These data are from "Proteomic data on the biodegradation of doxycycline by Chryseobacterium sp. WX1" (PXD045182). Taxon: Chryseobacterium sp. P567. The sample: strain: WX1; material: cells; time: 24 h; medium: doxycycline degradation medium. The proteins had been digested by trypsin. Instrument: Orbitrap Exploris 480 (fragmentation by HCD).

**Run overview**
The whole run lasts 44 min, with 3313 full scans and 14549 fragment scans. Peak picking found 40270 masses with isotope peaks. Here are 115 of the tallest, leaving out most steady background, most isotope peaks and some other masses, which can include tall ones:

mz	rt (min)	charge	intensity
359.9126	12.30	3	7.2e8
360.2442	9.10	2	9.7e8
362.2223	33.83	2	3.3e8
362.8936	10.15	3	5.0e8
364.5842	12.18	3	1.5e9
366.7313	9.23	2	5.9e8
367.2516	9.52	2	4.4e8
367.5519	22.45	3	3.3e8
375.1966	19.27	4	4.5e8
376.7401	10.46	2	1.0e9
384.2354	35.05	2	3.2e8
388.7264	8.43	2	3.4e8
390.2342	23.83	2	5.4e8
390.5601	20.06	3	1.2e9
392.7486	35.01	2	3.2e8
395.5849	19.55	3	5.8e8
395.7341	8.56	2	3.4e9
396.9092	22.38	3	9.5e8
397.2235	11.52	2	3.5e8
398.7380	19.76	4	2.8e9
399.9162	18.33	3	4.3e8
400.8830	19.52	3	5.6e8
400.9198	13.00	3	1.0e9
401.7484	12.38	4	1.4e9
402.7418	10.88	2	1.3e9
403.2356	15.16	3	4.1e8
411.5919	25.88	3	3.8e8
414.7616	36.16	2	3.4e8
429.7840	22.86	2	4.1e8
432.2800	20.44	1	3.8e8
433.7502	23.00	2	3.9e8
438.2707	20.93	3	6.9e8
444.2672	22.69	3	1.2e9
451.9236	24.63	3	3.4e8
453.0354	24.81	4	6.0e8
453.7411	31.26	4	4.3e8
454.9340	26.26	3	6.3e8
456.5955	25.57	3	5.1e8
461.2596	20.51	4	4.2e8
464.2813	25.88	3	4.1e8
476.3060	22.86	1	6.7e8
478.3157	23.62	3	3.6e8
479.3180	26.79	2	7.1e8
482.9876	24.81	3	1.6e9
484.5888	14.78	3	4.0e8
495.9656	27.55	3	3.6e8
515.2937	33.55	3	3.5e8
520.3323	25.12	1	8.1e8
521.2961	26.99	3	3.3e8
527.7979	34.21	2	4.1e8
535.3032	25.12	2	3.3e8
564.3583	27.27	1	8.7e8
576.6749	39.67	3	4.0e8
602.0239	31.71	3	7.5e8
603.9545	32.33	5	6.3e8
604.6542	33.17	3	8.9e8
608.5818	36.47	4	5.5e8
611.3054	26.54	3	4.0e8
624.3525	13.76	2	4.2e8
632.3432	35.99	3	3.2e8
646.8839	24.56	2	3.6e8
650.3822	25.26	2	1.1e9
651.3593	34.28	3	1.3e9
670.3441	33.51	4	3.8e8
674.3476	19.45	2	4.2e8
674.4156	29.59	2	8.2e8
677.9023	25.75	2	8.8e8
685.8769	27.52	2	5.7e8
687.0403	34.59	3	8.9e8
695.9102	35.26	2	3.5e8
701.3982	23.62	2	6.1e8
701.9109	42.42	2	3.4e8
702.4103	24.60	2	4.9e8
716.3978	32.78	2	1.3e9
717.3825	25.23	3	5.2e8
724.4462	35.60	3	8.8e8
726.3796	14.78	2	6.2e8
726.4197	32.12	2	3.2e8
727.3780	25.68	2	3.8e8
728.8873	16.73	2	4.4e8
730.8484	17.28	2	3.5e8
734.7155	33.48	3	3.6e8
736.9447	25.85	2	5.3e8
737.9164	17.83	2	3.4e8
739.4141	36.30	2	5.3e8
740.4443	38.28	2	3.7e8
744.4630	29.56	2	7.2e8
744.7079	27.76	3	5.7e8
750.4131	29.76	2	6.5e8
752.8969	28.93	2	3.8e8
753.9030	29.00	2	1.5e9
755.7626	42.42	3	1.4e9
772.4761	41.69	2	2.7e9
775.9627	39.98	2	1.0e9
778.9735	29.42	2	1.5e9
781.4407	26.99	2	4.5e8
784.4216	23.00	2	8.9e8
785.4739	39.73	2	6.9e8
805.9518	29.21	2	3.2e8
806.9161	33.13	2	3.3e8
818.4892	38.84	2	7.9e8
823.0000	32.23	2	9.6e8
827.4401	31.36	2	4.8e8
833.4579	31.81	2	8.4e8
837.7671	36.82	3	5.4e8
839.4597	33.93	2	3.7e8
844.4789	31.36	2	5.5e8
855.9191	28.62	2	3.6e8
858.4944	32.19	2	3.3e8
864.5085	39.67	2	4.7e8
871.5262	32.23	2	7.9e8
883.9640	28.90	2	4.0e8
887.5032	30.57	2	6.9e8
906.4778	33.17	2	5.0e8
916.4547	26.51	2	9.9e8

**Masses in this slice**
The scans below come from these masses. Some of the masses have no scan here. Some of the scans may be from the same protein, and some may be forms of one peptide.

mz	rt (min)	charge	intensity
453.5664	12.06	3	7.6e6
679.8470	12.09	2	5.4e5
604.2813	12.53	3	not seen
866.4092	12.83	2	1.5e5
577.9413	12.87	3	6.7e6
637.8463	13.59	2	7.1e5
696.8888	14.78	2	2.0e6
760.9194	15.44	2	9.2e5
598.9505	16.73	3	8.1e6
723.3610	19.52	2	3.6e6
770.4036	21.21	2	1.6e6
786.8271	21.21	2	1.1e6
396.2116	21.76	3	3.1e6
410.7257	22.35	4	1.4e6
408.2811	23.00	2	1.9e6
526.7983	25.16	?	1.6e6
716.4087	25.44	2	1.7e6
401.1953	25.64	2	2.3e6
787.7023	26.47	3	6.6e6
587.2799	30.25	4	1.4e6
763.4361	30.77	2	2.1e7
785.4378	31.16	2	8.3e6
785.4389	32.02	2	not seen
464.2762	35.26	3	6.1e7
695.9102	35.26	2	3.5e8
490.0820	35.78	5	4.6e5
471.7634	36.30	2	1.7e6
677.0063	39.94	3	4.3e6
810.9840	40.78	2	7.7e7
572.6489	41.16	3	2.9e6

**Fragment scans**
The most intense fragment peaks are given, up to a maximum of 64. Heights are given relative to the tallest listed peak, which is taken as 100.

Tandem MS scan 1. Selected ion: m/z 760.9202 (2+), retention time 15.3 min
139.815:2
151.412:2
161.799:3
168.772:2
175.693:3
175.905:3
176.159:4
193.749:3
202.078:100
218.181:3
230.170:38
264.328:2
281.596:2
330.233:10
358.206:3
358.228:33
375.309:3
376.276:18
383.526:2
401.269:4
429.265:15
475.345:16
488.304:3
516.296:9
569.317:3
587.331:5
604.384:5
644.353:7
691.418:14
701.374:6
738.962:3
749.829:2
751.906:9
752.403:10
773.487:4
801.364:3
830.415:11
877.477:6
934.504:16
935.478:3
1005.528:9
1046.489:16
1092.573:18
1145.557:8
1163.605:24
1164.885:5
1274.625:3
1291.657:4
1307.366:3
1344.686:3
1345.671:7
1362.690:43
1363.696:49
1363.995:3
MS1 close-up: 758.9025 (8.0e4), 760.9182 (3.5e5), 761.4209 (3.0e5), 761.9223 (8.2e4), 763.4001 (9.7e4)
Candidate peptides:
1) (+229.16)-QASAGGESEVK(+229.16) | very high, 99%
Marked peaks: 230.170 (tag ion); 330.233 (a1); 358.228 (b1); 376.276 (y1); 401.269 (a2); 429.265 (b2); 475.345 (y2); 488.304 (a3); 516.296 (b3); 569.317 (b4-H2O); 587.331 (b4); 604.384 (y3); 644.353 (b5); 691.418 (y4); 701.374 (b6); 751.906 (p-H2O²⁺); 752.403 (p-NH3²⁺); 830.415 (b7); 877.477 (y6); 934.504 (y7); 1005.528 (y8); 1046.489 (b9); 1092.573 (y9); 1145.557 (b10); 1163.605 (y10)

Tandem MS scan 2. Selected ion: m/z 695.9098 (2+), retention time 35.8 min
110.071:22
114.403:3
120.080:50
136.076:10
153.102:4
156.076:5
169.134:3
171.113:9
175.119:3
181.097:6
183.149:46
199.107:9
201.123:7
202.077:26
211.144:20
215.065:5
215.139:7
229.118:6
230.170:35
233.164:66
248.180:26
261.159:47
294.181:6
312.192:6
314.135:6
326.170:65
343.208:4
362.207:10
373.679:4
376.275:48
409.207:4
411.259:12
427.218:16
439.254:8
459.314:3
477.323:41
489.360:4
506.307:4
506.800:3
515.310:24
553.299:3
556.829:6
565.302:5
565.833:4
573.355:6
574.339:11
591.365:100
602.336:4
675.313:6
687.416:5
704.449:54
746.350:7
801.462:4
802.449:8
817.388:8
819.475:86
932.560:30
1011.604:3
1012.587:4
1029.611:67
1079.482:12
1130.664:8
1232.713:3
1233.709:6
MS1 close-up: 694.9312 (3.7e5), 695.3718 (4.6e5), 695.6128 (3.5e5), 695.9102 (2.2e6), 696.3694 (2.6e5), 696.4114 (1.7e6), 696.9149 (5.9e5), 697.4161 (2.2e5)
Candidate peptides:
1) FLTPLDINTK(+229.16) | very high, 99%
Marked peaks: 120.080 (imm. F); 171.113 (internal-TP-CO); 181.097 (internal-TP-H2O); 183.149 (internal-PL-CO); 199.107 (internal-TP); 201.123 (internal-LD-CO); 211.144 (internal-PL); 215.139 (internal-LT); 229.118 (internal-LD); 230.170 (tag ion); 233.164 (a2); 261.159 (b2); 294.181 (internal-LTP-H2O); 312.192 (internal-LTP); 326.170 (internal-PLD); 362.207 (b3); 376.275 (y1); 427.218 (internal-TPLD); 439.254 (internal-PLDI); 459.314 (y2-H2O); 477.323 (y2); 506.307 (y7-H2O²⁺); 506.800 (y7-NH3²⁺); 515.310 (y7²⁺); 553.299 (internal-PLDIN); 556.829 (y8-H2O²⁺); 565.833 (y8²⁺); 573.355 (y3-H2O); 574.339 (y3-NH3); 591.365 (y3); 687.416 (y4-NH3); 704.449 (y4); 801.462 (y5-H2O); 802.449 (y5-NH3); 819.475 (y5); 932.560 (y6); 1011.604 (y7-H2O); 1012.587 (y7-NH3); 1029.611 (y7); 1130.664 (y8)

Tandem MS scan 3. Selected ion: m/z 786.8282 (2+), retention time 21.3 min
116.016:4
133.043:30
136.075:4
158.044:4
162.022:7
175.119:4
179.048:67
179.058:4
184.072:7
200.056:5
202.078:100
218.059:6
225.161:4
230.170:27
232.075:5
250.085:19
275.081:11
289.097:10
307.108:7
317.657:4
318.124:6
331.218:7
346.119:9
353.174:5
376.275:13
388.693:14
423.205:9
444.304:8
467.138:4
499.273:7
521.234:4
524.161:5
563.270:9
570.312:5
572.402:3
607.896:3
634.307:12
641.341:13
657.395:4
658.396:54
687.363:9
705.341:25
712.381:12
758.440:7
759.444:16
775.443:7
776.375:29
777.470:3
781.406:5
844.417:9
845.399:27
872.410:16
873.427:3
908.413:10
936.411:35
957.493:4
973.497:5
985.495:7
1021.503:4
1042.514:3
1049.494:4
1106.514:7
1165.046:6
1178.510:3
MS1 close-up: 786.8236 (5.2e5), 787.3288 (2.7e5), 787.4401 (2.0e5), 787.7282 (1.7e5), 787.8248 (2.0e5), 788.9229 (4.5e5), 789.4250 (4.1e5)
Candidate peptides:
1) (+229.16)-AM(+15.99)DAAAC(+57.02)IGC(+57.02)GAC(+57.02) | very high, 99%
Marked peaks: 133.043 (imm. C(cam)); 179.048 (y1); 230.170 (tag ion); 232.075 (y2-H2O); 250.085 (y2); 275.081 (internal-GC(+57.02)G); 289.097 (y3-H2O); 307.108 (y3); 346.119 (internal-GC(+57.02)GA); 467.138 (y4); 499.273 (b3-CH4SO); 524.161 (y5); 563.270 (b3); 570.312 (b4-CH4SO); 634.307 (b4); 641.341 (b5-CH4SO); 705.341 (b5); 712.381 (b6-CH4SO); 776.375 (b6); 872.410 (b7-CH4SO); 908.413 (a7); 936.411 (b7); 985.495 (b8-CH4SO); 1021.503 (a8); 1042.514 (b9-CH4SO); 1049.494 (b8); 1106.514 (b9)

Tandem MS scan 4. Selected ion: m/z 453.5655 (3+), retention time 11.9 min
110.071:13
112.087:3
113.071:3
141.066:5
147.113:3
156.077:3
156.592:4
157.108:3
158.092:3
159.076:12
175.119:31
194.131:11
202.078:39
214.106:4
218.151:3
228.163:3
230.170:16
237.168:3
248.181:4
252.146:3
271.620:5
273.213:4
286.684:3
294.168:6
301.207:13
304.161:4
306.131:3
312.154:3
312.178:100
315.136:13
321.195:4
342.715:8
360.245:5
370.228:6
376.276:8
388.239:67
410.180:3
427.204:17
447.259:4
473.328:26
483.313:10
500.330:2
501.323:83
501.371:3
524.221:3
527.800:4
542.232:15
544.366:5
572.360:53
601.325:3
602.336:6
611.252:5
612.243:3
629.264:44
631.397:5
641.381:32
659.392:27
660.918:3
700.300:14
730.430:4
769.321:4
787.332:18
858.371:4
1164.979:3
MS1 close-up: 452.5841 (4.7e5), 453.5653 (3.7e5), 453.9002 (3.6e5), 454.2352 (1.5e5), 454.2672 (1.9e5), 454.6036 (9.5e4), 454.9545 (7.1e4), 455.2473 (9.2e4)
Candidate peptides:
1) (+229.16)-ASIASASN(+0.98)DHR | very high, 99%
Marked peaks: 110.071 (imm. H); 112.087 (imm. R-NH3); 141.066 (internal-AS-H2O); 156.592 (y2²⁺); 157.108 (y1-H2O); 158.092 (y1-NH3); 159.076 (internal-AS); 175.119 (y1); 214.106 (y3²⁺); 230.170 (tag ion); 271.620 (y4²⁺); 273.213 (a1); 294.168 (y2-H2O); 301.207 (b1); 306.131 (y5-H2O²⁺); 312.178 (y2); 315.136 (y5²⁺); 360.245 (a2); 370.228 (b2-H2O); 388.239 (b2); 410.180 (y3-NH3); 427.204 (y3); 473.328 (a3); 483.313 (b3-H2O); 501.323 (b3); 524.221 (y4-H2O); 542.232 (y4); 544.366 (a4); 572.360 (b4); 611.252 (y5-H2O); 612.243 (y5-NH3); 629.264 (y5); 631.397 (a5); 641.381 (b5-H2O); 659.392 (b5); 700.300 (y6); 730.430 (b6); 769.321 (y7-H2O); 787.332 (y7); 858.371 (y8)

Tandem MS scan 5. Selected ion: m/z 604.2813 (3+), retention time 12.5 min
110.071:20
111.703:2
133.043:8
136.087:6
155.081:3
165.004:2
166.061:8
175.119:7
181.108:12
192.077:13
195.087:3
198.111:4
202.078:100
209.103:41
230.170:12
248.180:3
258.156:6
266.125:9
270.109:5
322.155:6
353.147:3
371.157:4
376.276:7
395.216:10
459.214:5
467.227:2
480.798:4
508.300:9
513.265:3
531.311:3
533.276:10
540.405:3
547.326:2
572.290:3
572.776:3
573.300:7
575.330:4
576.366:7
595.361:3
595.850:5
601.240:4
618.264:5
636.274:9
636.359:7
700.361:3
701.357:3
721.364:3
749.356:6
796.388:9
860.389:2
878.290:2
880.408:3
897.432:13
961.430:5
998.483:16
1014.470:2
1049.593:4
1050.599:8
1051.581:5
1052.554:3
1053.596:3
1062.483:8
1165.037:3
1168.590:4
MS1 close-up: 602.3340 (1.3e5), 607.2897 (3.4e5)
Candidate peptides:
1) AHGPDTGITTC(+57.02)QLHM(+15.99)R | very high, 99%
Marked peaks: 110.071 (imm. H); 133.043 (imm. C(cam)); 175.119 (y1); 181.108 (a2); 209.103 (b2); 258.156 (y2-CH4SO); 266.125 (b3); 270.109 (internal-GPD); 322.155 (y2); 371.157 (internal-GPDT); 395.216 (y3-CH4SO); 459.214 (y3); 467.227 (b10-H2O²⁺); 508.300 (y4-CH4SO); 618.264 (b7-H2O); 636.274 (b7); 636.359 (y5-CH4SO); 700.361 (y5); 721.364 (a8); 749.356 (b8); 796.388 (y6-CH4SO); 860.389 (y6); 897.432 (y7-CH4SO); 961.430 (y7); 998.483 (y8-CH4SO); 1062.483 (y8); 1168.590 (y10-CH4SO)

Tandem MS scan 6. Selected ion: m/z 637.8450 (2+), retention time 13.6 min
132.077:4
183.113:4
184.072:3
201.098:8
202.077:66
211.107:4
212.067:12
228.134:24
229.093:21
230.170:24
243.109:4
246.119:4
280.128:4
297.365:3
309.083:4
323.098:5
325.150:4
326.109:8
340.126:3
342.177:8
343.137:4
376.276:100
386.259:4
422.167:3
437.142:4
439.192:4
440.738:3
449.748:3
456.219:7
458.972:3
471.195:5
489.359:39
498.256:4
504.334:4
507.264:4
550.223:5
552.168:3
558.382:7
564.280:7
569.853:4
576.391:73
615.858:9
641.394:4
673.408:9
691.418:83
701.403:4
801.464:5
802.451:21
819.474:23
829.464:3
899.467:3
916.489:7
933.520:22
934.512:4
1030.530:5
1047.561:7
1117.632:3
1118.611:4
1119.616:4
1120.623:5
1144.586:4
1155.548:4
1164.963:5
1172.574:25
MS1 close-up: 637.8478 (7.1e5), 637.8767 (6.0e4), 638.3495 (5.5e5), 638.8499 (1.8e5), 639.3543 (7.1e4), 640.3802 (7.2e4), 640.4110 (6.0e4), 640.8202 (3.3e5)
Candidate peptides:
1) INNNQDSLK(+229.16) | high, 90%
Marked peaks: 201.098 (internal-NN-CO); 211.107 (b2-NH3); 228.134 (b2); 229.093 (internal-NN); 230.170 (tag ion); 243.109 (internal-NQ); 325.150 (b3-NH3); 342.177 (b3); 343.137 (internal-NNN); 376.276 (y1); 439.192 (b4-NH3); 456.219 (b4); 471.195 (internal-NNNQ); 489.359 (y2); 558.382 (y3-H2O); 576.391 (y3); 673.408 (y4-H2O); 691.418 (y4); 801.464 (y5-H2O); 802.451 (y5-NH3); 819.474 (y5); 916.489 (y6-NH3); 933.520 (y6); 1030.530 (y7-NH3); 1047.561 (y7); 1144.586 (y8-NH3)

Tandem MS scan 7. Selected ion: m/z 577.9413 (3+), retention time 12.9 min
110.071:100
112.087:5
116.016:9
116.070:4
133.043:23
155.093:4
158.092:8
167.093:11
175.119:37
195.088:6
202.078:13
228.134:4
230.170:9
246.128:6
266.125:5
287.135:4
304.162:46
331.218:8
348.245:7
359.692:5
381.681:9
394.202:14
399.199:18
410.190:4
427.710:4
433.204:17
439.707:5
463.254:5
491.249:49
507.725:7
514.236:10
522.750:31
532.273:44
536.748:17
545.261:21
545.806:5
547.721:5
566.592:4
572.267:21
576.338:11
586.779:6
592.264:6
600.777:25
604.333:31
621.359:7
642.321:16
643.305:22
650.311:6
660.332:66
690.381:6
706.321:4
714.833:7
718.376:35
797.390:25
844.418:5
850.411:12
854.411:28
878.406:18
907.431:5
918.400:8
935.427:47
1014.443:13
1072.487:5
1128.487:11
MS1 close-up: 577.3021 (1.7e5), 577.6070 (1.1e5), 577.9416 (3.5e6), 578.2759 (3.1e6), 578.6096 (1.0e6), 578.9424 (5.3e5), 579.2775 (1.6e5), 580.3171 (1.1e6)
Candidate peptides:
1) (+229.16)-TC(+57.02)LNC(+57.02)GHQVEER | very high, 99%
Marked peaks: 110.071 (imm. H); 112.087 (imm. R-NH3); 133.043 (imm. C(cam)); 158.092 (y1-NH3); 167.093 (internal-GH-CO); 175.119 (y1); 195.088 (internal-GH); 228.134 (internal-LN); 230.170 (tag ion); 266.125 (internal-HQ); 287.135 (y2-NH3); 304.162 (y2); 331.218 (b1); 399.199 (y6²⁺); 427.710 (y7²⁺); 433.204 (y3); 463.254 (a2); 491.249 (b2); 507.725 (y8²⁺); 532.273 (y4); 536.748 (b7²⁺); 572.267 (p-NH3³⁺); 576.338 (a3); 592.264 (b8-NH3²⁺); 600.777 (b8²⁺); 604.333 (b3); 642.321 (y5-H2O); 643.305 (y5-NH3); 650.311 (b9²⁺); 660.332 (y5); 690.381 (a4); 706.321 (b10-NH3²⁺); 714.833 (b10²⁺); 718.376 (b4); 797.390 (y6); 850.411 (a5); 854.411 (y7); 878.406 (b5); 907.431 (a6); 918.400 (b6-NH3); 935.427 (b6); 1014.443 (y8); 1072.487 (b7); 1128.487 (y9)

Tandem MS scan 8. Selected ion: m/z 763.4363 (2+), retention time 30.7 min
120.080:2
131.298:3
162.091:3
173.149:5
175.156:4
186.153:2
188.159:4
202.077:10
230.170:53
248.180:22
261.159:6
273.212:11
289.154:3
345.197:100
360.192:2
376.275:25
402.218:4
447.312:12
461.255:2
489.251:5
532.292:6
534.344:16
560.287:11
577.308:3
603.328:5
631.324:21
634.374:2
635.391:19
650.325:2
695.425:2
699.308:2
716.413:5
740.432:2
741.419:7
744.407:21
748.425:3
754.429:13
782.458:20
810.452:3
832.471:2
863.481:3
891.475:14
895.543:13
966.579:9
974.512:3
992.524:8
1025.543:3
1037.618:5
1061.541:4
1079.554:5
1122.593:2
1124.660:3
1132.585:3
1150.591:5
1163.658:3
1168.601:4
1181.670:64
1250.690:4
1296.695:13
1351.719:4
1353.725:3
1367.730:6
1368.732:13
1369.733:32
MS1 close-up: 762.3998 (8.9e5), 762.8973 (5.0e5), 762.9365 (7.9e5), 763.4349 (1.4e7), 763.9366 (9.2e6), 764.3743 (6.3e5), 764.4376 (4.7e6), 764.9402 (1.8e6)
Candidate peptides:
1) (+229.16)-N(+0.98)GSAALFTSAK(+229.16) | very high, 99%
Marked peaks: 120.080 (imm. F); 230.170 (tag ion); 261.159 (internal-LF); 345.197 (b1); 376.275 (y1); 402.218 (b2); 447.312 (y2); 461.255 (a3); 489.251 (b3); 532.292 (a4); 534.344 (y3); 560.287 (b4); 603.328 (a5); 631.324 (b5); 635.391 (y4); 716.413 (a6); 744.407 (b6); 754.429 (p-H2O²⁺); 782.458 (y5); 863.481 (a7); 891.475 (b7); 895.543 (y6); 966.579 (y7); 974.512 (b8-H2O); 992.524 (b8); 1037.618 (y8); 1061.541 (b9-H2O); 1079.554 (b9); 1122.593 (a10); 1132.585 (b10-H2O); 1150.591 (b10); 1163.658 (y10-H2O); 1181.670 (y10)

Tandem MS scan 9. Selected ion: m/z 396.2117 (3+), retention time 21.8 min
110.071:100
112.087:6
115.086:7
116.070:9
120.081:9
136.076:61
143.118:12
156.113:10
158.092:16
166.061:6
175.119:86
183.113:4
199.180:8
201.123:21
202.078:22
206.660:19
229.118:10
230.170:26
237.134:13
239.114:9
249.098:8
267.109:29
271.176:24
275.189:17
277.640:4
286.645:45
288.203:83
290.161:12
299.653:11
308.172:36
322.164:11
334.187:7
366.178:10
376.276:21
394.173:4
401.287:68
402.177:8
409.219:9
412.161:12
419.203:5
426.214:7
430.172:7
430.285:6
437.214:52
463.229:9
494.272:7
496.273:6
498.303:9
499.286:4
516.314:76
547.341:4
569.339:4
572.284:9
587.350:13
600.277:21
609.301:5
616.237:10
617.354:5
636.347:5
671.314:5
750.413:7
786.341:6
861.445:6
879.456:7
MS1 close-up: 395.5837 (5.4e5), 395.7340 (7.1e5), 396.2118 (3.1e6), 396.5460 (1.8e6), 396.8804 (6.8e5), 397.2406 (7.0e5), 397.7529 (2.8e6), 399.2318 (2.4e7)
Candidate peptides:
1) AVHEYADLLR | very high, 99%
Marked peaks: 110.071 (imm. H); 112.087 (imm. R-NH3); 136.076 (imm. Y); 143.118 (a2); 158.092 (y1-NH3); 175.119 (y1); 201.123 (internal-DL-CO); 229.118 (internal-DL); 237.134 (internal-VH); 239.114 (internal-HE-CO); 249.098 (internal-HE-H2O); 267.109 (internal-HE); 271.176 (y2-NH3); 288.203 (y2); 290.161 (b3-H2O); 308.172 (b3); 366.178 (internal-VHE); 401.287 (y3); 409.219 (a4); 412.161 (internal-HEY-H2O); 419.203 (b4-H2O); 430.172 (internal-HEY); 437.214 (b4); 498.303 (y4-H2O); 499.286 (y4-NH3); 516.314 (y4); 569.339 (y5-H2O); 572.284 (a5); 587.350 (y5); 600.277 (b5); 671.314 (b6); 750.413 (y6); 786.341 (b7); 861.445 (y7-H2O); 879.456 (y7)

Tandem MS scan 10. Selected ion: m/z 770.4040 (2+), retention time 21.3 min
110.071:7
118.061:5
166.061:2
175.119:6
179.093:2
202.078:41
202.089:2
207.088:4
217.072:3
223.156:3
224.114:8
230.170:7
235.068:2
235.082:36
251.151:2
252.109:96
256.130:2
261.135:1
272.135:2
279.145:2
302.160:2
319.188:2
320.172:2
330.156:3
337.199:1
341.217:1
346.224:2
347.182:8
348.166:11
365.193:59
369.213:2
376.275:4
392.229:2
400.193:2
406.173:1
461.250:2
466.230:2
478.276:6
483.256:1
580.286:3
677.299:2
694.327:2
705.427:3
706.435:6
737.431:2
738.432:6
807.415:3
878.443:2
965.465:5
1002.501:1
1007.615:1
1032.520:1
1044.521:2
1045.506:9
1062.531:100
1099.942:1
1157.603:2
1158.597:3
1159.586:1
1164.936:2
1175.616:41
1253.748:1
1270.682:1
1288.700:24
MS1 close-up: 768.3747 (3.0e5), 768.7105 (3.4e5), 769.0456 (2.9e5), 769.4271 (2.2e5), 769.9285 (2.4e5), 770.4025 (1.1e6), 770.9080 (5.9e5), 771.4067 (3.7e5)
Candidate peptides:
1) NHIIPSALNYQNR | very high, 99%
Marked peaks: 110.071 (imm. H); 175.119 (y1); 223.156 (internal-HI-CO); 224.114 (a2); 235.082 (b2-NH3); 251.151 (internal-HI); 252.109 (b2); 256.130 (internal-PSA); 272.135 (y2-NH3); 337.199 (a3); 347.182 (b3-H2O); 348.166 (b3-NH3); 365.193 (b3); 369.213 (internal-IPSA); 400.193 (y3-NH3); 406.173 (internal-NYQ); 461.250 (b4-NH3); 478.276 (b4); 483.256 (internal-PSALN); 580.286 (y4); 677.299 (y5-NH3); 694.327 (y5); 807.415 (y6); 878.443 (y7); 1044.521 (y9-H2O); 1045.506 (y9-NH3); 1062.531 (y9); 1157.603 (y10-H2O); 1158.597 (y10-NH3); 1175.616 (y10); 1270.682 (y11-H2O); 1288.700 (y11)

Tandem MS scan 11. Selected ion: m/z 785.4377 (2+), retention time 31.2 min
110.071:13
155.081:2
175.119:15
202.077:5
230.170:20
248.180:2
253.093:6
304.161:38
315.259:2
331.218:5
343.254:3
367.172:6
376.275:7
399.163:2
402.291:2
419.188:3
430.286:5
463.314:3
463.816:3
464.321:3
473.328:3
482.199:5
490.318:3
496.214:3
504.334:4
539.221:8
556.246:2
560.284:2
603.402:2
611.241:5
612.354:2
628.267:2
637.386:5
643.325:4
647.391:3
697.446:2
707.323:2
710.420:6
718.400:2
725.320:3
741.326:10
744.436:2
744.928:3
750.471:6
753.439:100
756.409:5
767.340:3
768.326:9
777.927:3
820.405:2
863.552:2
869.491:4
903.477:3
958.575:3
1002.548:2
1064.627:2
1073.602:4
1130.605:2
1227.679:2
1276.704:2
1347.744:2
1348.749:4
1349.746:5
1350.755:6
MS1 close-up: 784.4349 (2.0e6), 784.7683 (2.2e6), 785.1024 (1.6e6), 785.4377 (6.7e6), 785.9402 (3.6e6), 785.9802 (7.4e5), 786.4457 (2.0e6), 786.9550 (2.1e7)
Candidate peptides:
1) (+229.16)-N(+0.98)GSAM(+15.99)LFVGAK(+229.16) | moderate, 65%
Marked peaks: 230.170 (tag ion); 376.275 (y1); 430.286 (y2-NH3); 504.334 (y3); 560.284 (b4); 603.402 (y4); 643.325 (b5-CH4SO); 707.323 (b5); 750.471 (y5); 753.439 (p-CH4SO²⁺); 756.409 (b6-CH4SO); 820.405 (b6); 863.552 (y6); 903.477 (b7-CH4SO); 1002.548 (b8-CH4SO); 1130.605 (b10-CH4SO)

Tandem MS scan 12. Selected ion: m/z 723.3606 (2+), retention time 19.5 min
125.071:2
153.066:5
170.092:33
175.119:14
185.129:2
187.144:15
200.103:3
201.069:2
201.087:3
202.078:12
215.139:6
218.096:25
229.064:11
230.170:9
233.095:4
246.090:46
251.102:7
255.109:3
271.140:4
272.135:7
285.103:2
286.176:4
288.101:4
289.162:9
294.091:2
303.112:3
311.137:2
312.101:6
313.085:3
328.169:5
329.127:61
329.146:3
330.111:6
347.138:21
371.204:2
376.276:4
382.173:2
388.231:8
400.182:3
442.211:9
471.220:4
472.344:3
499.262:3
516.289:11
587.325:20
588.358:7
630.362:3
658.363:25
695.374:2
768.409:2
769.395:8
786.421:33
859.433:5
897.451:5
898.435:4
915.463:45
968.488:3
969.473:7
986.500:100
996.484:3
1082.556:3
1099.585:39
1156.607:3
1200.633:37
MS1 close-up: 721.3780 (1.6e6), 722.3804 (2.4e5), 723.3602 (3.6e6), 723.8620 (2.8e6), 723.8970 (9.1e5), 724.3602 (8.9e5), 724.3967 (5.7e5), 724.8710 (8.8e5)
Candidate peptides:
1) NMTIAEQAAQVNR | very high, 99%
Marked peaks: 175.119 (y1); 185.129 (internal-IA); 187.144 (internal-TI-CO); 200.103 (internal-QA); 201.087 (internal-AE); 215.139 (internal-TI); 218.096 (a2); 229.064 (b2-NH3); 233.095 (internal-MT); 246.090 (b2); 271.140 (internal-QAA); 272.135 (y2-NH3); 286.176 (internal-TIA); 289.162 (y2); 311.137 (internal-AEQ-H2O); 329.127 (b3-H2O); 329.146 (internal-AEQ); 330.111 (b3-NH3); 347.138 (b3); 371.204 (y3-NH3); 388.231 (y3); 400.182 (internal-AEQA); 442.211 (b4-H2O); 499.262 (y4-NH3); 516.289 (y4); 587.325 (y5); 658.363 (y6); 769.395 (y7-NH3); 786.421 (y7); 897.451 (y8-H2O); 898.435 (y8-NH3); 915.463 (y8); 968.488 (y9-H2O); 969.473 (y9-NH3); 986.500 (y9); 1082.556 (y10-NH3); 1099.585 (y10); 1200.633 (y11)

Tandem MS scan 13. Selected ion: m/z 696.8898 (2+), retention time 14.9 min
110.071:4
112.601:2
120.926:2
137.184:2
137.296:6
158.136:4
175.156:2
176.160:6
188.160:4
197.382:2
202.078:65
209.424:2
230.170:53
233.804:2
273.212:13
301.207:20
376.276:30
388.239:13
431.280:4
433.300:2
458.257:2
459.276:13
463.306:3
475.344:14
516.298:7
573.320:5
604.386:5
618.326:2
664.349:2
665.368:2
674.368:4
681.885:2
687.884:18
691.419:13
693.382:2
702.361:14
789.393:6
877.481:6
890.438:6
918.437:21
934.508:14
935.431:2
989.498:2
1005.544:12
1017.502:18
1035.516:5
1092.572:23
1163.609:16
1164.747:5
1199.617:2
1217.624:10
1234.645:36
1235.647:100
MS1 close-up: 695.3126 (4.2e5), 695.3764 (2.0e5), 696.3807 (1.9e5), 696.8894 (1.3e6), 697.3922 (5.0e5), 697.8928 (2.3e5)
Against scan 1, the neutral mass is about 128.06 Da lighter. Recurring here: scan 1's y1, y2, y3, y4, y6, y7, y8 and y9. Moved by the same mass: scan 1's b2 to 301.207 (b1 here), b3 to 388.239 (b2 here), b4 to 459.276 (b3 here), b5 to 516.298 (b4 here), b6 to 573.320 (b5 here).
Candidate peptides:
1) (+229.16)-ASAGGESEVK(+229.16) | very high, 99%
Marked peaks: 230.170 (tag ion); 273.212 (a1); 301.207 (b1); 376.276 (y1); 388.239 (b2); 431.280 (a3); 459.276 (b3); 475.344 (y2); 516.298 (b4); 573.320 (b5); 604.386 (y3); 674.368 (a6); 687.884 (p-H2O²⁺); 691.419 (y4); 702.361 (b6); 789.393 (b7); 877.481 (y6); 890.438 (a8); 918.437 (b8); 934.508 (y7); 1005.544 (y8); 1017.502 (b9); 1092.572 (y9)

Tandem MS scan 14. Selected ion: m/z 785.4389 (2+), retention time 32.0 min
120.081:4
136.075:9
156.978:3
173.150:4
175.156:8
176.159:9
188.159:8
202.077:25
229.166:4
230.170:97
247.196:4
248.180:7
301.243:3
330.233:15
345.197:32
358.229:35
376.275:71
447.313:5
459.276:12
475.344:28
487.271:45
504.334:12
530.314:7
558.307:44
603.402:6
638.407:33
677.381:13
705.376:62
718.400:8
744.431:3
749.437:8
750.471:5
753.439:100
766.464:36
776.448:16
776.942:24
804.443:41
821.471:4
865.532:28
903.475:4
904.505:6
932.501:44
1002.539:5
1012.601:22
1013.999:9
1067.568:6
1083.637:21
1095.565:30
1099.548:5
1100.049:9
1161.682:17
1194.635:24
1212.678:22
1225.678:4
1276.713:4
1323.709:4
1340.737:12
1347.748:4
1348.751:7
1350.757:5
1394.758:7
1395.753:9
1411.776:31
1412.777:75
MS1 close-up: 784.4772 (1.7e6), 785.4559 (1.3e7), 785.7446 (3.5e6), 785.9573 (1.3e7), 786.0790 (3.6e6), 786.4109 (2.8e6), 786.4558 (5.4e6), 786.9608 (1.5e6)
Candidate peptides:
1) (+229.16)-N(+0.98)GSAM(+15.99)LFVGAK(+229.16) | moderate, 70%
Marked peaks: 120.081 (imm. F); 230.170 (tag ion); 345.197 (b1); 376.275 (y1); 447.313 (y2); 504.334 (y3); 603.402 (y4); 750.471 (y5); 753.439 (p-CH4SO²⁺); 903.475 (b7-CH4SO); 1002.539 (b8-CH4SO); 1161.682 (y10-CH4SO); 1225.678 (y10)

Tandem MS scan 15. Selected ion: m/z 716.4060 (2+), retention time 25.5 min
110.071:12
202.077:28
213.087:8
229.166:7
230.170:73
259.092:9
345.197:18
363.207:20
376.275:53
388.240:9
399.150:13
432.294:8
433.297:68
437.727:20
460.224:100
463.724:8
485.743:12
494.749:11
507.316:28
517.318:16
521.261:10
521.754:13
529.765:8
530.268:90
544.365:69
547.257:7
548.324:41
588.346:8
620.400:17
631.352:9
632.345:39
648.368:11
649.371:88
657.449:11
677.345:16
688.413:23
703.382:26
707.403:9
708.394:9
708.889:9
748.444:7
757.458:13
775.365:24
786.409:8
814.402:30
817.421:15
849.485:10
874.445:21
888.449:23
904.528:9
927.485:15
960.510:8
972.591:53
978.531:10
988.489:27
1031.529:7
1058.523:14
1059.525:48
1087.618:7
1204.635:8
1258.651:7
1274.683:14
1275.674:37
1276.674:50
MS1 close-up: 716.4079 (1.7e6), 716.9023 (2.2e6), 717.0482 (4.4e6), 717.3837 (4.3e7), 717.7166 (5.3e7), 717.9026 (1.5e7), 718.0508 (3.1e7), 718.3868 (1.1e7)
Candidate peptides:
1) (+229.16)-DN(+0.98)SVEIPAK(+229.16) | very high, 99%
Marked peaks: 230.170 (tag ion); 345.197 (b1); 376.275 (y1); 460.224 (b2); 544.365 (y3); 547.257 (b3); 657.449 (y4); 707.403 (p-H2O²⁺); 775.365 (b5); 888.449 (b6); 972.591 (y7); 1087.618 (y8)

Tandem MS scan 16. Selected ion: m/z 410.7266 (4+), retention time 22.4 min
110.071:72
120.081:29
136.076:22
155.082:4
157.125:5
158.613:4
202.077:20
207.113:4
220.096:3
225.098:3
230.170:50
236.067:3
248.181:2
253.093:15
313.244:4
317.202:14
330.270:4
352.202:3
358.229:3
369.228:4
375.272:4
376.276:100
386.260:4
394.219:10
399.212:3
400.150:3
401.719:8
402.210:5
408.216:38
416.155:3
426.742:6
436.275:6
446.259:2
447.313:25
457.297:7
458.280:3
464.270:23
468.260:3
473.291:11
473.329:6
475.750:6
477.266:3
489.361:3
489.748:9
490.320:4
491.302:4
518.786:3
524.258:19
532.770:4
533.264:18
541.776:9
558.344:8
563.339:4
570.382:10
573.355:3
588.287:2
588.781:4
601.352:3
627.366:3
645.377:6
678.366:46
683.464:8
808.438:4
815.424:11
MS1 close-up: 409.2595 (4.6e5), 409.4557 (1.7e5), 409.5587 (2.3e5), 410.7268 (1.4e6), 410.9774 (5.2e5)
Candidate peptides:
1) (+229.16)-SFVDHYSQAK(+229.16) | very high, 99%
Marked peaks: 110.071 (imm. H); 120.081 (imm. F); 136.076 (imm. Y); 225.098 (internal-DH-CO); 230.170 (tag ion); 253.093 (internal-DH); 317.202 (b1); 376.276 (y1); 399.212 (b5-H2O²⁺); 408.216 (b5²⁺); 416.155 (internal-DHY); 436.275 (a2); 446.259 (b2-H2O); 447.313 (y2); 464.270 (b2); 489.748 (b6²⁺); 524.258 (b7-H2O²⁺); 533.264 (b7²⁺); 558.344 (y3-NH3); 563.339 (b3); 588.287 (b8-H2O²⁺); 588.781 (b8-NH3²⁺); 645.377 (y4-NH3); 678.366 (b4); 808.438 (y5-NH3); 815.424 (b5)

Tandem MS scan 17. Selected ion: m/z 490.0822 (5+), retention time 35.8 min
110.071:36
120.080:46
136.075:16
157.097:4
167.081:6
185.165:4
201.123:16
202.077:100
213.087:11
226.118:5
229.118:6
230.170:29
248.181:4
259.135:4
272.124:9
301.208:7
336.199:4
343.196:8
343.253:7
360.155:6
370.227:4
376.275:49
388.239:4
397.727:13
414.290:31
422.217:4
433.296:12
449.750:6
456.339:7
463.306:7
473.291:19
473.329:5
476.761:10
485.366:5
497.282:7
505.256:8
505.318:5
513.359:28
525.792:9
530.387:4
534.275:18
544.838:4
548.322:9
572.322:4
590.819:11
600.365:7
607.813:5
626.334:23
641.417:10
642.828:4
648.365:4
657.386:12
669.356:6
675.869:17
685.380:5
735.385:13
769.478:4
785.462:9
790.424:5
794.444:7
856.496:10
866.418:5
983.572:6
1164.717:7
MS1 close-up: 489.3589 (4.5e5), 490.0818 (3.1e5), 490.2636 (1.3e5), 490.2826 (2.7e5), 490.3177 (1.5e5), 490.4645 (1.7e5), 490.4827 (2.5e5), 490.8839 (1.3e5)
Candidate peptides:
1) (+229.16)-ALVQAGVDIVAIDSAHGHSK(+229.16) | very high, 99%
Marked peaks: 110.071 (imm. H); 230.170 (tag ion); 272.124 (internal-GVD); 301.208 (b1); 376.275 (y1); 397.727 (y5²⁺); 414.290 (b2); 463.306 (y2); 476.761 (y7²⁺); 485.366 (a3); 513.359 (b3); 534.275 (y8²⁺); 590.819 (y9²⁺); 600.365 (y3); 626.334 (y10²⁺); 641.417 (b4); 657.386 (y4); 675.869 (y11²⁺); 769.478 (b6); 794.444 (y5); 983.572 (b8)

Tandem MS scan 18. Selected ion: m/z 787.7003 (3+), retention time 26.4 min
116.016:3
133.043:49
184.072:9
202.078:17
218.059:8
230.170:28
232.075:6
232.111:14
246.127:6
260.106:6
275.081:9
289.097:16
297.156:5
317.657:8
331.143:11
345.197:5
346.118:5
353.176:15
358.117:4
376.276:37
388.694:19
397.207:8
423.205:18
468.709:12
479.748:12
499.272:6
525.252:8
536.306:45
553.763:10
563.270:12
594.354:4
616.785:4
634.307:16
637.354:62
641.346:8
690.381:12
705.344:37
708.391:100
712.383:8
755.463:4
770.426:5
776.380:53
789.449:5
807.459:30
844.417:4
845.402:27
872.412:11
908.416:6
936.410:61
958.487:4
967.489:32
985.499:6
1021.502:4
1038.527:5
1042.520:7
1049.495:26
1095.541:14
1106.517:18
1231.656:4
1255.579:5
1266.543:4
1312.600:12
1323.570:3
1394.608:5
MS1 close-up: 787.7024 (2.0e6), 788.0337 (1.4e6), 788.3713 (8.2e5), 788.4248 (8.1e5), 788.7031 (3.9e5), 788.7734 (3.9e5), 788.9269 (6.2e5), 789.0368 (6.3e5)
Against scan 3, the neutral mass is about 788.44 Da heavier. The peaks in common include that scan's b3, b4, b5, b6, b7, b8 and b9. Moved by the same mass: scan 3's y1 to 967.489 (y6 here), y2 to 1038.527 (y7 here), y3 to 1095.541 (y8 here), y4 to 1255.579 (y9 here), y5 to 1312.600 (y10 here).
Candidate peptides:
1) (+229.16)-AM(+15.99)DAAAC(+57.02)IGC(+57.02)GAC(+57.02)VATC(+57.02)K(+229.16) | very high, 99%
Marked peaks: 133.043 (imm. C(cam)); 218.059 (internal-GC(+57.02)); 230.170 (tag ion); 232.075 (internal-AC(+57.02)); 232.111 (internal-C(+57.02)V-CO); 260.106 (internal-C(+57.02)V); 275.081 (internal-GC(+57.02)G); 289.097 (internal-C(+57.02)GA); 331.143 (internal-C(+57.02)IG); 346.118 (internal-GC(+57.02)GA); 376.276 (y1); 499.272 (b3-CH4SO); 536.306 (y2); 563.270 (b3); 634.307 (b4); 637.354 (y3); 641.346 (b5-CH4SO); 690.381 (y4-H2O); 705.344 (b5); 708.391 (y4); 712.383 (b6-CH4SO); 776.380 (b6); 789.449 (y5-H2O); 807.459 (y5); 872.412 (b7-CH4SO); 908.416 (a7); 936.410 (b7); 967.489 (y6); 985.499 (b8-CH4SO); 1021.502 (y7-NH3); 1038.527 (y7); 1042.520 (b9-CH4SO); 1049.495 (b8); 1095.541 (y8); 1106.517 (b9); 1255.579 (y9); 1266.543 (b10); 1312.600 (y10); 1323.570 (b11); 1394.608 (b12)

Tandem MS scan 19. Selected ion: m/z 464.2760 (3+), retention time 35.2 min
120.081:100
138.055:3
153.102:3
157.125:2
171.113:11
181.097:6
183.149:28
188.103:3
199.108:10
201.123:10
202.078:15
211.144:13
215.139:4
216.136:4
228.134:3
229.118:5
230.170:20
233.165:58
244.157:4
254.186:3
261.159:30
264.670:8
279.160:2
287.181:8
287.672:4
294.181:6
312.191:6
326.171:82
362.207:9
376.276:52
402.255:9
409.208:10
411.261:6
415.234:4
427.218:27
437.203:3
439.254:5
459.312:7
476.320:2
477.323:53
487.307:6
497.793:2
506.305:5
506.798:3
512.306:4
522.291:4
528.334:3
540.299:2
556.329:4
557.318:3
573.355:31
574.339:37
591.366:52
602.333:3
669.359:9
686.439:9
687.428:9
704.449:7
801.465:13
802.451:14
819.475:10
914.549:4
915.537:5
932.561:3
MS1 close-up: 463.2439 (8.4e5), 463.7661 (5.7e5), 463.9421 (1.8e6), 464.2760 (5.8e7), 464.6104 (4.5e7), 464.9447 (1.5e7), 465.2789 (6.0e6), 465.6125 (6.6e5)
The same neutral mass as scan 2, in a different charge state. Recurring here: that scan's b2, b3, y1, y2, y3, y4, y5 and y6.
Candidate peptides:
1) FLTPLDINTK(+229.16) | very high, 99%
Marked peaks: 120.081 (imm. F); 171.113 (internal-TP-CO); 181.097 (internal-TP-H2O); 183.149 (internal-PL-CO); 199.108 (internal-TP); 201.123 (internal-LD-CO); 211.144 (internal-PL); 215.139 (internal-LT); 228.134 (internal-IN); 229.118 (internal-LD); 230.170 (tag ion); 233.165 (a2); 261.159 (b2); 287.181 (y3-H2O²⁺); 287.672 (y3-NH3²⁺); 294.181 (internal-LTP-H2O); 312.191 (internal-LTP); 326.171 (internal-PLD); 362.207 (b3); 376.276 (y1); 427.218 (internal-TPLD); 439.254 (internal-PLDI); 459.312 (y2-H2O); 477.323 (y2); 506.305 (y7-H2O²⁺); 506.798 (y7-NH3²⁺); 557.318 (y8-NH3²⁺); 573.355 (y3-H2O); 574.339 (y3-NH3); 591.366 (y3); 669.359 (b6-H2O); 686.439 (y4-H2O); 687.428 (y4-NH3); 704.449 (y4); 801.465 (y5-H2O); 802.451 (y5-NH3); 819.475 (y5); 914.549 (y6-H2O); 915.537 (y6-NH3); 932.561 (y6)

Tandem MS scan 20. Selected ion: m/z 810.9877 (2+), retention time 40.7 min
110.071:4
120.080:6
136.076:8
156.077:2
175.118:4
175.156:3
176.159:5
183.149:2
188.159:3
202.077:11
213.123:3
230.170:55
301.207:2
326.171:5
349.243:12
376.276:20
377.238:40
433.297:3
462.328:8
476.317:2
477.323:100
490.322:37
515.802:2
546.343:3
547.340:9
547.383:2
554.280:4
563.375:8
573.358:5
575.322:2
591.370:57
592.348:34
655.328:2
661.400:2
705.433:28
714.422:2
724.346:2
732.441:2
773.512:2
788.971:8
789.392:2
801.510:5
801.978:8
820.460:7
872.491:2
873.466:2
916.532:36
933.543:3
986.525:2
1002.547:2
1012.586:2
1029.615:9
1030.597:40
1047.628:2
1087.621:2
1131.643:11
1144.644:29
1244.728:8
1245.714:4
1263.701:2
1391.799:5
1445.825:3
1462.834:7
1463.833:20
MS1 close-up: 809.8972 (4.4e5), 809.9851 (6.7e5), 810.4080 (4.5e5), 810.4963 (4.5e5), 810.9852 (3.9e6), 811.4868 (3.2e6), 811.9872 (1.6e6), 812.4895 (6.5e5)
Candidate peptides:
1) (+229.16)-FLTPLDIN(+0.98)TK(+229.16) | very high, 99%
Marked peaks: 120.080 (imm. F); 230.170 (tag ion); 326.171 (internal-PLD); 349.243 (a1); 376.276 (y1); 377.238 (b1); 462.328 (a2); 477.323 (y2); 490.322 (b2); 515.802 (y7²⁺); 554.280 (internal-PLDIN(+0.98)); 563.375 (a3); 573.358 (b3-H2O); 575.322 (y3-NH3); 591.370 (b3); 592.348 (y3); 655.328 (internal-PLDIN(+0.98)T); 705.433 (y4); 773.512 (a5); 801.510 (b5); 801.978 (p-H2O²⁺); 820.460 (y5); 916.532 (b6); 933.543 (y6); 1012.586 (y7-H2O); 1029.615 (b7); 1030.597 (y7); 1131.643 (y8); 1144.644 (b8); 1244.728 (y9)

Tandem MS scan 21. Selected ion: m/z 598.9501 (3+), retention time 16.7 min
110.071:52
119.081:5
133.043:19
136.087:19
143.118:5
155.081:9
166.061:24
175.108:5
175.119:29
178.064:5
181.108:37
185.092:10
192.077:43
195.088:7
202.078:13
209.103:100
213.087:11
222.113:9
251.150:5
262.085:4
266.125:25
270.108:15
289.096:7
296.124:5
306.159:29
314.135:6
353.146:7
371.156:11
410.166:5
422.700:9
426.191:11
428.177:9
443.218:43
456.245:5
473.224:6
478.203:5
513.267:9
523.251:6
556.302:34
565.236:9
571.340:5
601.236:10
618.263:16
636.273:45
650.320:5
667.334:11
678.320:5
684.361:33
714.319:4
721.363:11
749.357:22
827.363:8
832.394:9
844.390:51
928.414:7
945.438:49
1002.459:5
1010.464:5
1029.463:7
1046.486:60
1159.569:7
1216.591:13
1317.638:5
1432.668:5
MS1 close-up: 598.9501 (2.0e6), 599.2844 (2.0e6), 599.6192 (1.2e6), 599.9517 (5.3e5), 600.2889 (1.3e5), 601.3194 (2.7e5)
Relative to scan 5, this peptide measures about 15.99 Da lighter. Recurring here: that scan's b2, b3, b7, b8 and y1. Shifted by that mass: that scan's y2 to 306.159, y3 to 443.218, y5 to 684.361, y6 to 844.390, y7 to 945.438.
Candidate peptides:
1) AHGPDTGITTC(+57.02)QLHMR | very high, 99%
Marked peaks: 110.071 (imm. H); 133.043 (imm. C(cam)); 155.081 (internal-GP); 175.119 (y1); 181.108 (a2); 185.092 (internal-PD-CO); 195.088 (internal-HG); 209.103 (b2); 213.087 (internal-PD); 222.113 (y3²⁺); 251.150 (internal-LH); 262.085 (internal-TC(+57.02)); 266.125 (b3); 270.108 (internal-GPD); 289.096 (internal-C(+57.02)Q); 296.124 (internal-PDT-H2O); 306.159 (y2); 314.135 (internal-PDT); 371.156 (internal-GPDT); 422.700 (y6²⁺); 426.191 (y3-NH3); 443.218 (y3); 473.224 (y7²⁺); 478.203 (b5); 556.302 (y4); 618.263 (b7-H2O); 636.273 (b7); 650.320 (y11-H2O²⁺); 667.334 (y5-NH3); 684.361 (y5); 721.363 (a8); 749.357 (b8); 827.363 (y6-NH3); 832.394 (b9-H2O); 844.390 (y6); 928.414 (y7-NH3); 945.438 (y7); 1029.463 (y8-NH3); 1046.486 (y8); 1159.569 (y9); 1216.591 (y10); 1317.638 (y11); 1432.668 (y12)

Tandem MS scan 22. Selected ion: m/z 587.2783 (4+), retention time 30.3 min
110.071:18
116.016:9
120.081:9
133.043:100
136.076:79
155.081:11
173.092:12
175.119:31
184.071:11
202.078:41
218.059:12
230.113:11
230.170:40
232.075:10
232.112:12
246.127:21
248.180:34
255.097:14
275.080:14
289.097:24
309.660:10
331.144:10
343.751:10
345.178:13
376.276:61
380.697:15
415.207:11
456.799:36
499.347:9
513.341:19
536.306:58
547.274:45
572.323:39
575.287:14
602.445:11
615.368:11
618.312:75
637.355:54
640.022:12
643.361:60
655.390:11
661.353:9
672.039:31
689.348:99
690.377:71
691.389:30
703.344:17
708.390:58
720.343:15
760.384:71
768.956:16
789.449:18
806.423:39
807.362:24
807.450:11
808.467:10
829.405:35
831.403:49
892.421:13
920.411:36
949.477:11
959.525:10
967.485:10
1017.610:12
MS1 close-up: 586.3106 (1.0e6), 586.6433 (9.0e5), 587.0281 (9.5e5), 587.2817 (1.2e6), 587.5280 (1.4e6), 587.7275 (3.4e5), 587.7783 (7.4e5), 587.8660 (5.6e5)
Candidate peptides:
1) (+229.16)-AMDAAAC(+57.02)IGC(+57.02)GAC(+57.02)VATC(+57.02)K(+229.16) picked at isotope +1 | very high, 99%
Marked peaks: 133.043 (imm. C(cam)); 230.170 (tag ion); 275.080 (internal-GC(+57.02)G); 289.097 (internal-C(+57.02)GA); 331.144 (internal-C(+57.02)IG); 376.276 (y1); 536.306 (y2); 547.274 (b3); 618.312 (b4); 637.355 (y3); 661.353 (a5); 689.348 (b5); 690.377 (y4-H2O); 708.390 (y4); 760.384 (b6); 789.449 (y5-H2O); 892.421 (a7); 920.411 (b7); 949.477 (y6-H2O); 967.485 (y6)

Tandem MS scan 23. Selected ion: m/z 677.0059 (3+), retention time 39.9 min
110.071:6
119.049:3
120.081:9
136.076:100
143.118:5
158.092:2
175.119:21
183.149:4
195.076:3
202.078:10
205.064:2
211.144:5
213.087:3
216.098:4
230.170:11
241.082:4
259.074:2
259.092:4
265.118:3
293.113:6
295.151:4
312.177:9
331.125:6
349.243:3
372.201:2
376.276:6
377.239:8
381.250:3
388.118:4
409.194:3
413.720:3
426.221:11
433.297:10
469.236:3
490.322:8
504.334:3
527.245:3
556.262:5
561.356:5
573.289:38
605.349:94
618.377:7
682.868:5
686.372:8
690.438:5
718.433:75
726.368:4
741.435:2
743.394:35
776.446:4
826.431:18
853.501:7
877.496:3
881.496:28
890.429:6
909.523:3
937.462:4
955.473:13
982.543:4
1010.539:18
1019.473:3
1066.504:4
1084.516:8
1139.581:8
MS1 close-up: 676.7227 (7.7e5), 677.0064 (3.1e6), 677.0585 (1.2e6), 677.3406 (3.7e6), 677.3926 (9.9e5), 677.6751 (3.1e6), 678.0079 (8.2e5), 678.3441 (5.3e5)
Candidate peptides:
1) (+229.16)-FLDLYEEM(+15.99)GIFNHR | very high, 99%
Marked peaks: 110.071 (imm. H); 120.081 (imm. F); 136.076 (imm. Y); 158.092 (y1-NH3); 175.119 (y1); 205.064 (internal-M(+15.99)G); 230.170 (tag ion); 241.082 (internal-EE-H2O); 259.092 (internal-EE); 265.118 (internal-YE-CO); 293.113 (internal-YE); 295.151 (y2-NH3); 312.177 (y2); 349.243 (a1); 372.201 (y6²⁺); 377.239 (b1); 409.194 (y3-NH3); 426.221 (y3); 490.322 (b2); 556.262 (y4-NH3); 573.289 (y4); 605.349 (b3); 686.372 (y5); 690.438 (a4); 718.433 (b4); 726.368 (y6-NH3); 743.394 (y6); 826.431 (y7-CH4SO); 853.501 (a5); 881.496 (b5); 890.429 (y7); 955.473 (y8-CH4SO); 982.543 (a6); 1010.539 (b6); 1019.473 (y8); 1084.516 (y9-CH4SO); 1139.581 (b7)

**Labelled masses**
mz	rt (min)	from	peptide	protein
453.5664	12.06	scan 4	(+229.16)-ASIASASN(+0.98)DHR	Glutamine synthetase type III (A0A411DRI2)
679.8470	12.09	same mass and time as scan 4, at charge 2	(+229.16)-ASIASASN(+0.98)DHR	Glutamine synthetase type III (A0A411DRI2)
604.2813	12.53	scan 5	AHGPDTGITTC(+57.02)QLHM(+15.99)R	Succinate dehydrogenase/fumarate reductase iron-sulfur subunit (A0A2P1DW22)
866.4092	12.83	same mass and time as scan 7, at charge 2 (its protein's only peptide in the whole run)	(+229.16)-TC(+57.02)LNC(+57.02)GHQVEER	DUF3667 domain-containing protein (A0A0N0IUC5) (rests on one peptide)
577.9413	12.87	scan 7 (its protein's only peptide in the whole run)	(+229.16)-TC(+57.02)LNC(+57.02)GHQVEER	DUF3667 domain-containing protein (A0A0N0IUC5) (rests on one peptide)
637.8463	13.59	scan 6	INNNQDSLK(+229.16)	Catalase (A0A411DMR4)
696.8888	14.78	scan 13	(+229.16)-ASAGGESEVK(+229.16)	rpsR
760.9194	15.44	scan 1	(+229.16)-QASAGGESEVK(+229.16)	rpsR
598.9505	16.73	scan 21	AHGPDTGITTC(+57.02)QLHMR	Succinate dehydrogenase/fumarate reductase iron-sulfur subunit (A0A2P1DW22)
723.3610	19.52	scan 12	NMTIAEQAAQVNR	guaB
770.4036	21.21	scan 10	NHIIPSALNYQNR	Glutamine synthetase type III (A0A411DRI2)
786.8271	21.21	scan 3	(+229.16)-AM(+15.99)DAAAC(+57.02)IGC(+57.02)GAC(+57.02)	Succinate dehydrogenase/fumarate reductase iron-sulfur subunit (A0A2P1DW22)
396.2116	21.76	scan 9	AVHEYADLLR	Glutamine synthetase type III (A0A411DRI2)
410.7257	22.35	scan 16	(+229.16)-SFVDHYSQAK(+229.16)	Catalase (A0A411DMR4)
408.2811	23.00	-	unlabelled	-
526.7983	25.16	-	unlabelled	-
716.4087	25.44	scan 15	(+229.16)-DN(+0.98)SVEIPAK(+229.16)	Glutamine synthetase type III (A0A411DRI2)
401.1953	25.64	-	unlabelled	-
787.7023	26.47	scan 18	(+229.16)-AM(+15.99)DAAAC(+57.02)IGC(+57.02)GAC(+57.02)VATC(+57.02)K(+229.16)	Succinate dehydrogenase/fumarate reductase iron-sulfur subunit (A0A2P1DW22)
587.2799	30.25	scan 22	(+229.16)-AMDAAAC(+57.02)IGC(+57.02)GAC(+57.02)VATC(+57.02)K(+229.16) picked at isotope +1	Succinate dehydrogenase/fumarate reductase iron-sulfur subunit (A0A2P1DW22)
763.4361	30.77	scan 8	(+229.16)-N(+0.98)GSAALFTSAK(+229.16)	a variant or close relative of Succinate dehydrogenase/fumarate reductase iron-sulfur subunit (A0A2P1DW22)
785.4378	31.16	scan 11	(+229.16)-N(+0.98)GSAM(+15.99)LFVGAK(+229.16) (uncertain)	Succinate dehydrogenase/fumarate reductase iron-sulfur subunit (A0A2P1DW22), if the peptide is right
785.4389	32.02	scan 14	(+229.16)-N(+0.98)GSAM(+15.99)LFVGAK(+229.16) (uncertain)	Succinate dehydrogenase/fumarate reductase iron-sulfur subunit (A0A2P1DW22), if the peptide is right
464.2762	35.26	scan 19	FLTPLDINTK(+229.16)	rpsR
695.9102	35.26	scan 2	FLTPLDINTK(+229.16)	rpsR
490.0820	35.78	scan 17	(+229.16)-ALVQAGVDIVAIDSAHGHSK(+229.16)	guaB
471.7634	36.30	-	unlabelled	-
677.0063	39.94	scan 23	(+229.16)-FLDLYEEM(+15.99)GIFNHR	Glutamine synthetase type III (A0A411DRI2)
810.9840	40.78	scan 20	(+229.16)-FLTPLDIN(+0.98)TK(+229.16)	rpsR
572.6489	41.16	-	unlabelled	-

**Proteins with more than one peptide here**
- Scans 1, 2, 13, 19 and 20: 3 peptides of Small ribosomal subunit protein bS18 (rpsR, A0A1Z3W0Y0, Chryseobacterium indologenes). These scans cover residues 9-29 of its 100 residues.
- Scans 3, 5, 8, 18, 21 and 22: 4 peptides of Succinate dehydrogenase/fumarate reductase iron-sulfur subunit (EG352_12540, A0A2P1DW22, Chryseobacterium indologenes) or of its close relatives. Scans 11 and 14 may belong here too.
- Scans 4, 9, 10, 15 and 23: 5 peptides of Glutamine synthetase type III (EU348_18090, A0A411DRI2, Chryseobacterium indologenes). These scans cover residues 20-28, 380-400, 572-585 and 615-627 of its 731 residues.
- Scans 6 and 16: 2 peptides of Catalase (EU348_10760, A0A411DMR4, Chryseobacterium indologenes). These scans cover residues 35-43 and 445-454 of its 712 residues.
- Scans 12 and 17: 2 peptides of Inosine-5'-monophosphate dehydrogenase (guaB, A0A411DHV2, Chryseobacterium indologenes). These scans cover residues 76-88 and 238-257 of its 486 residues.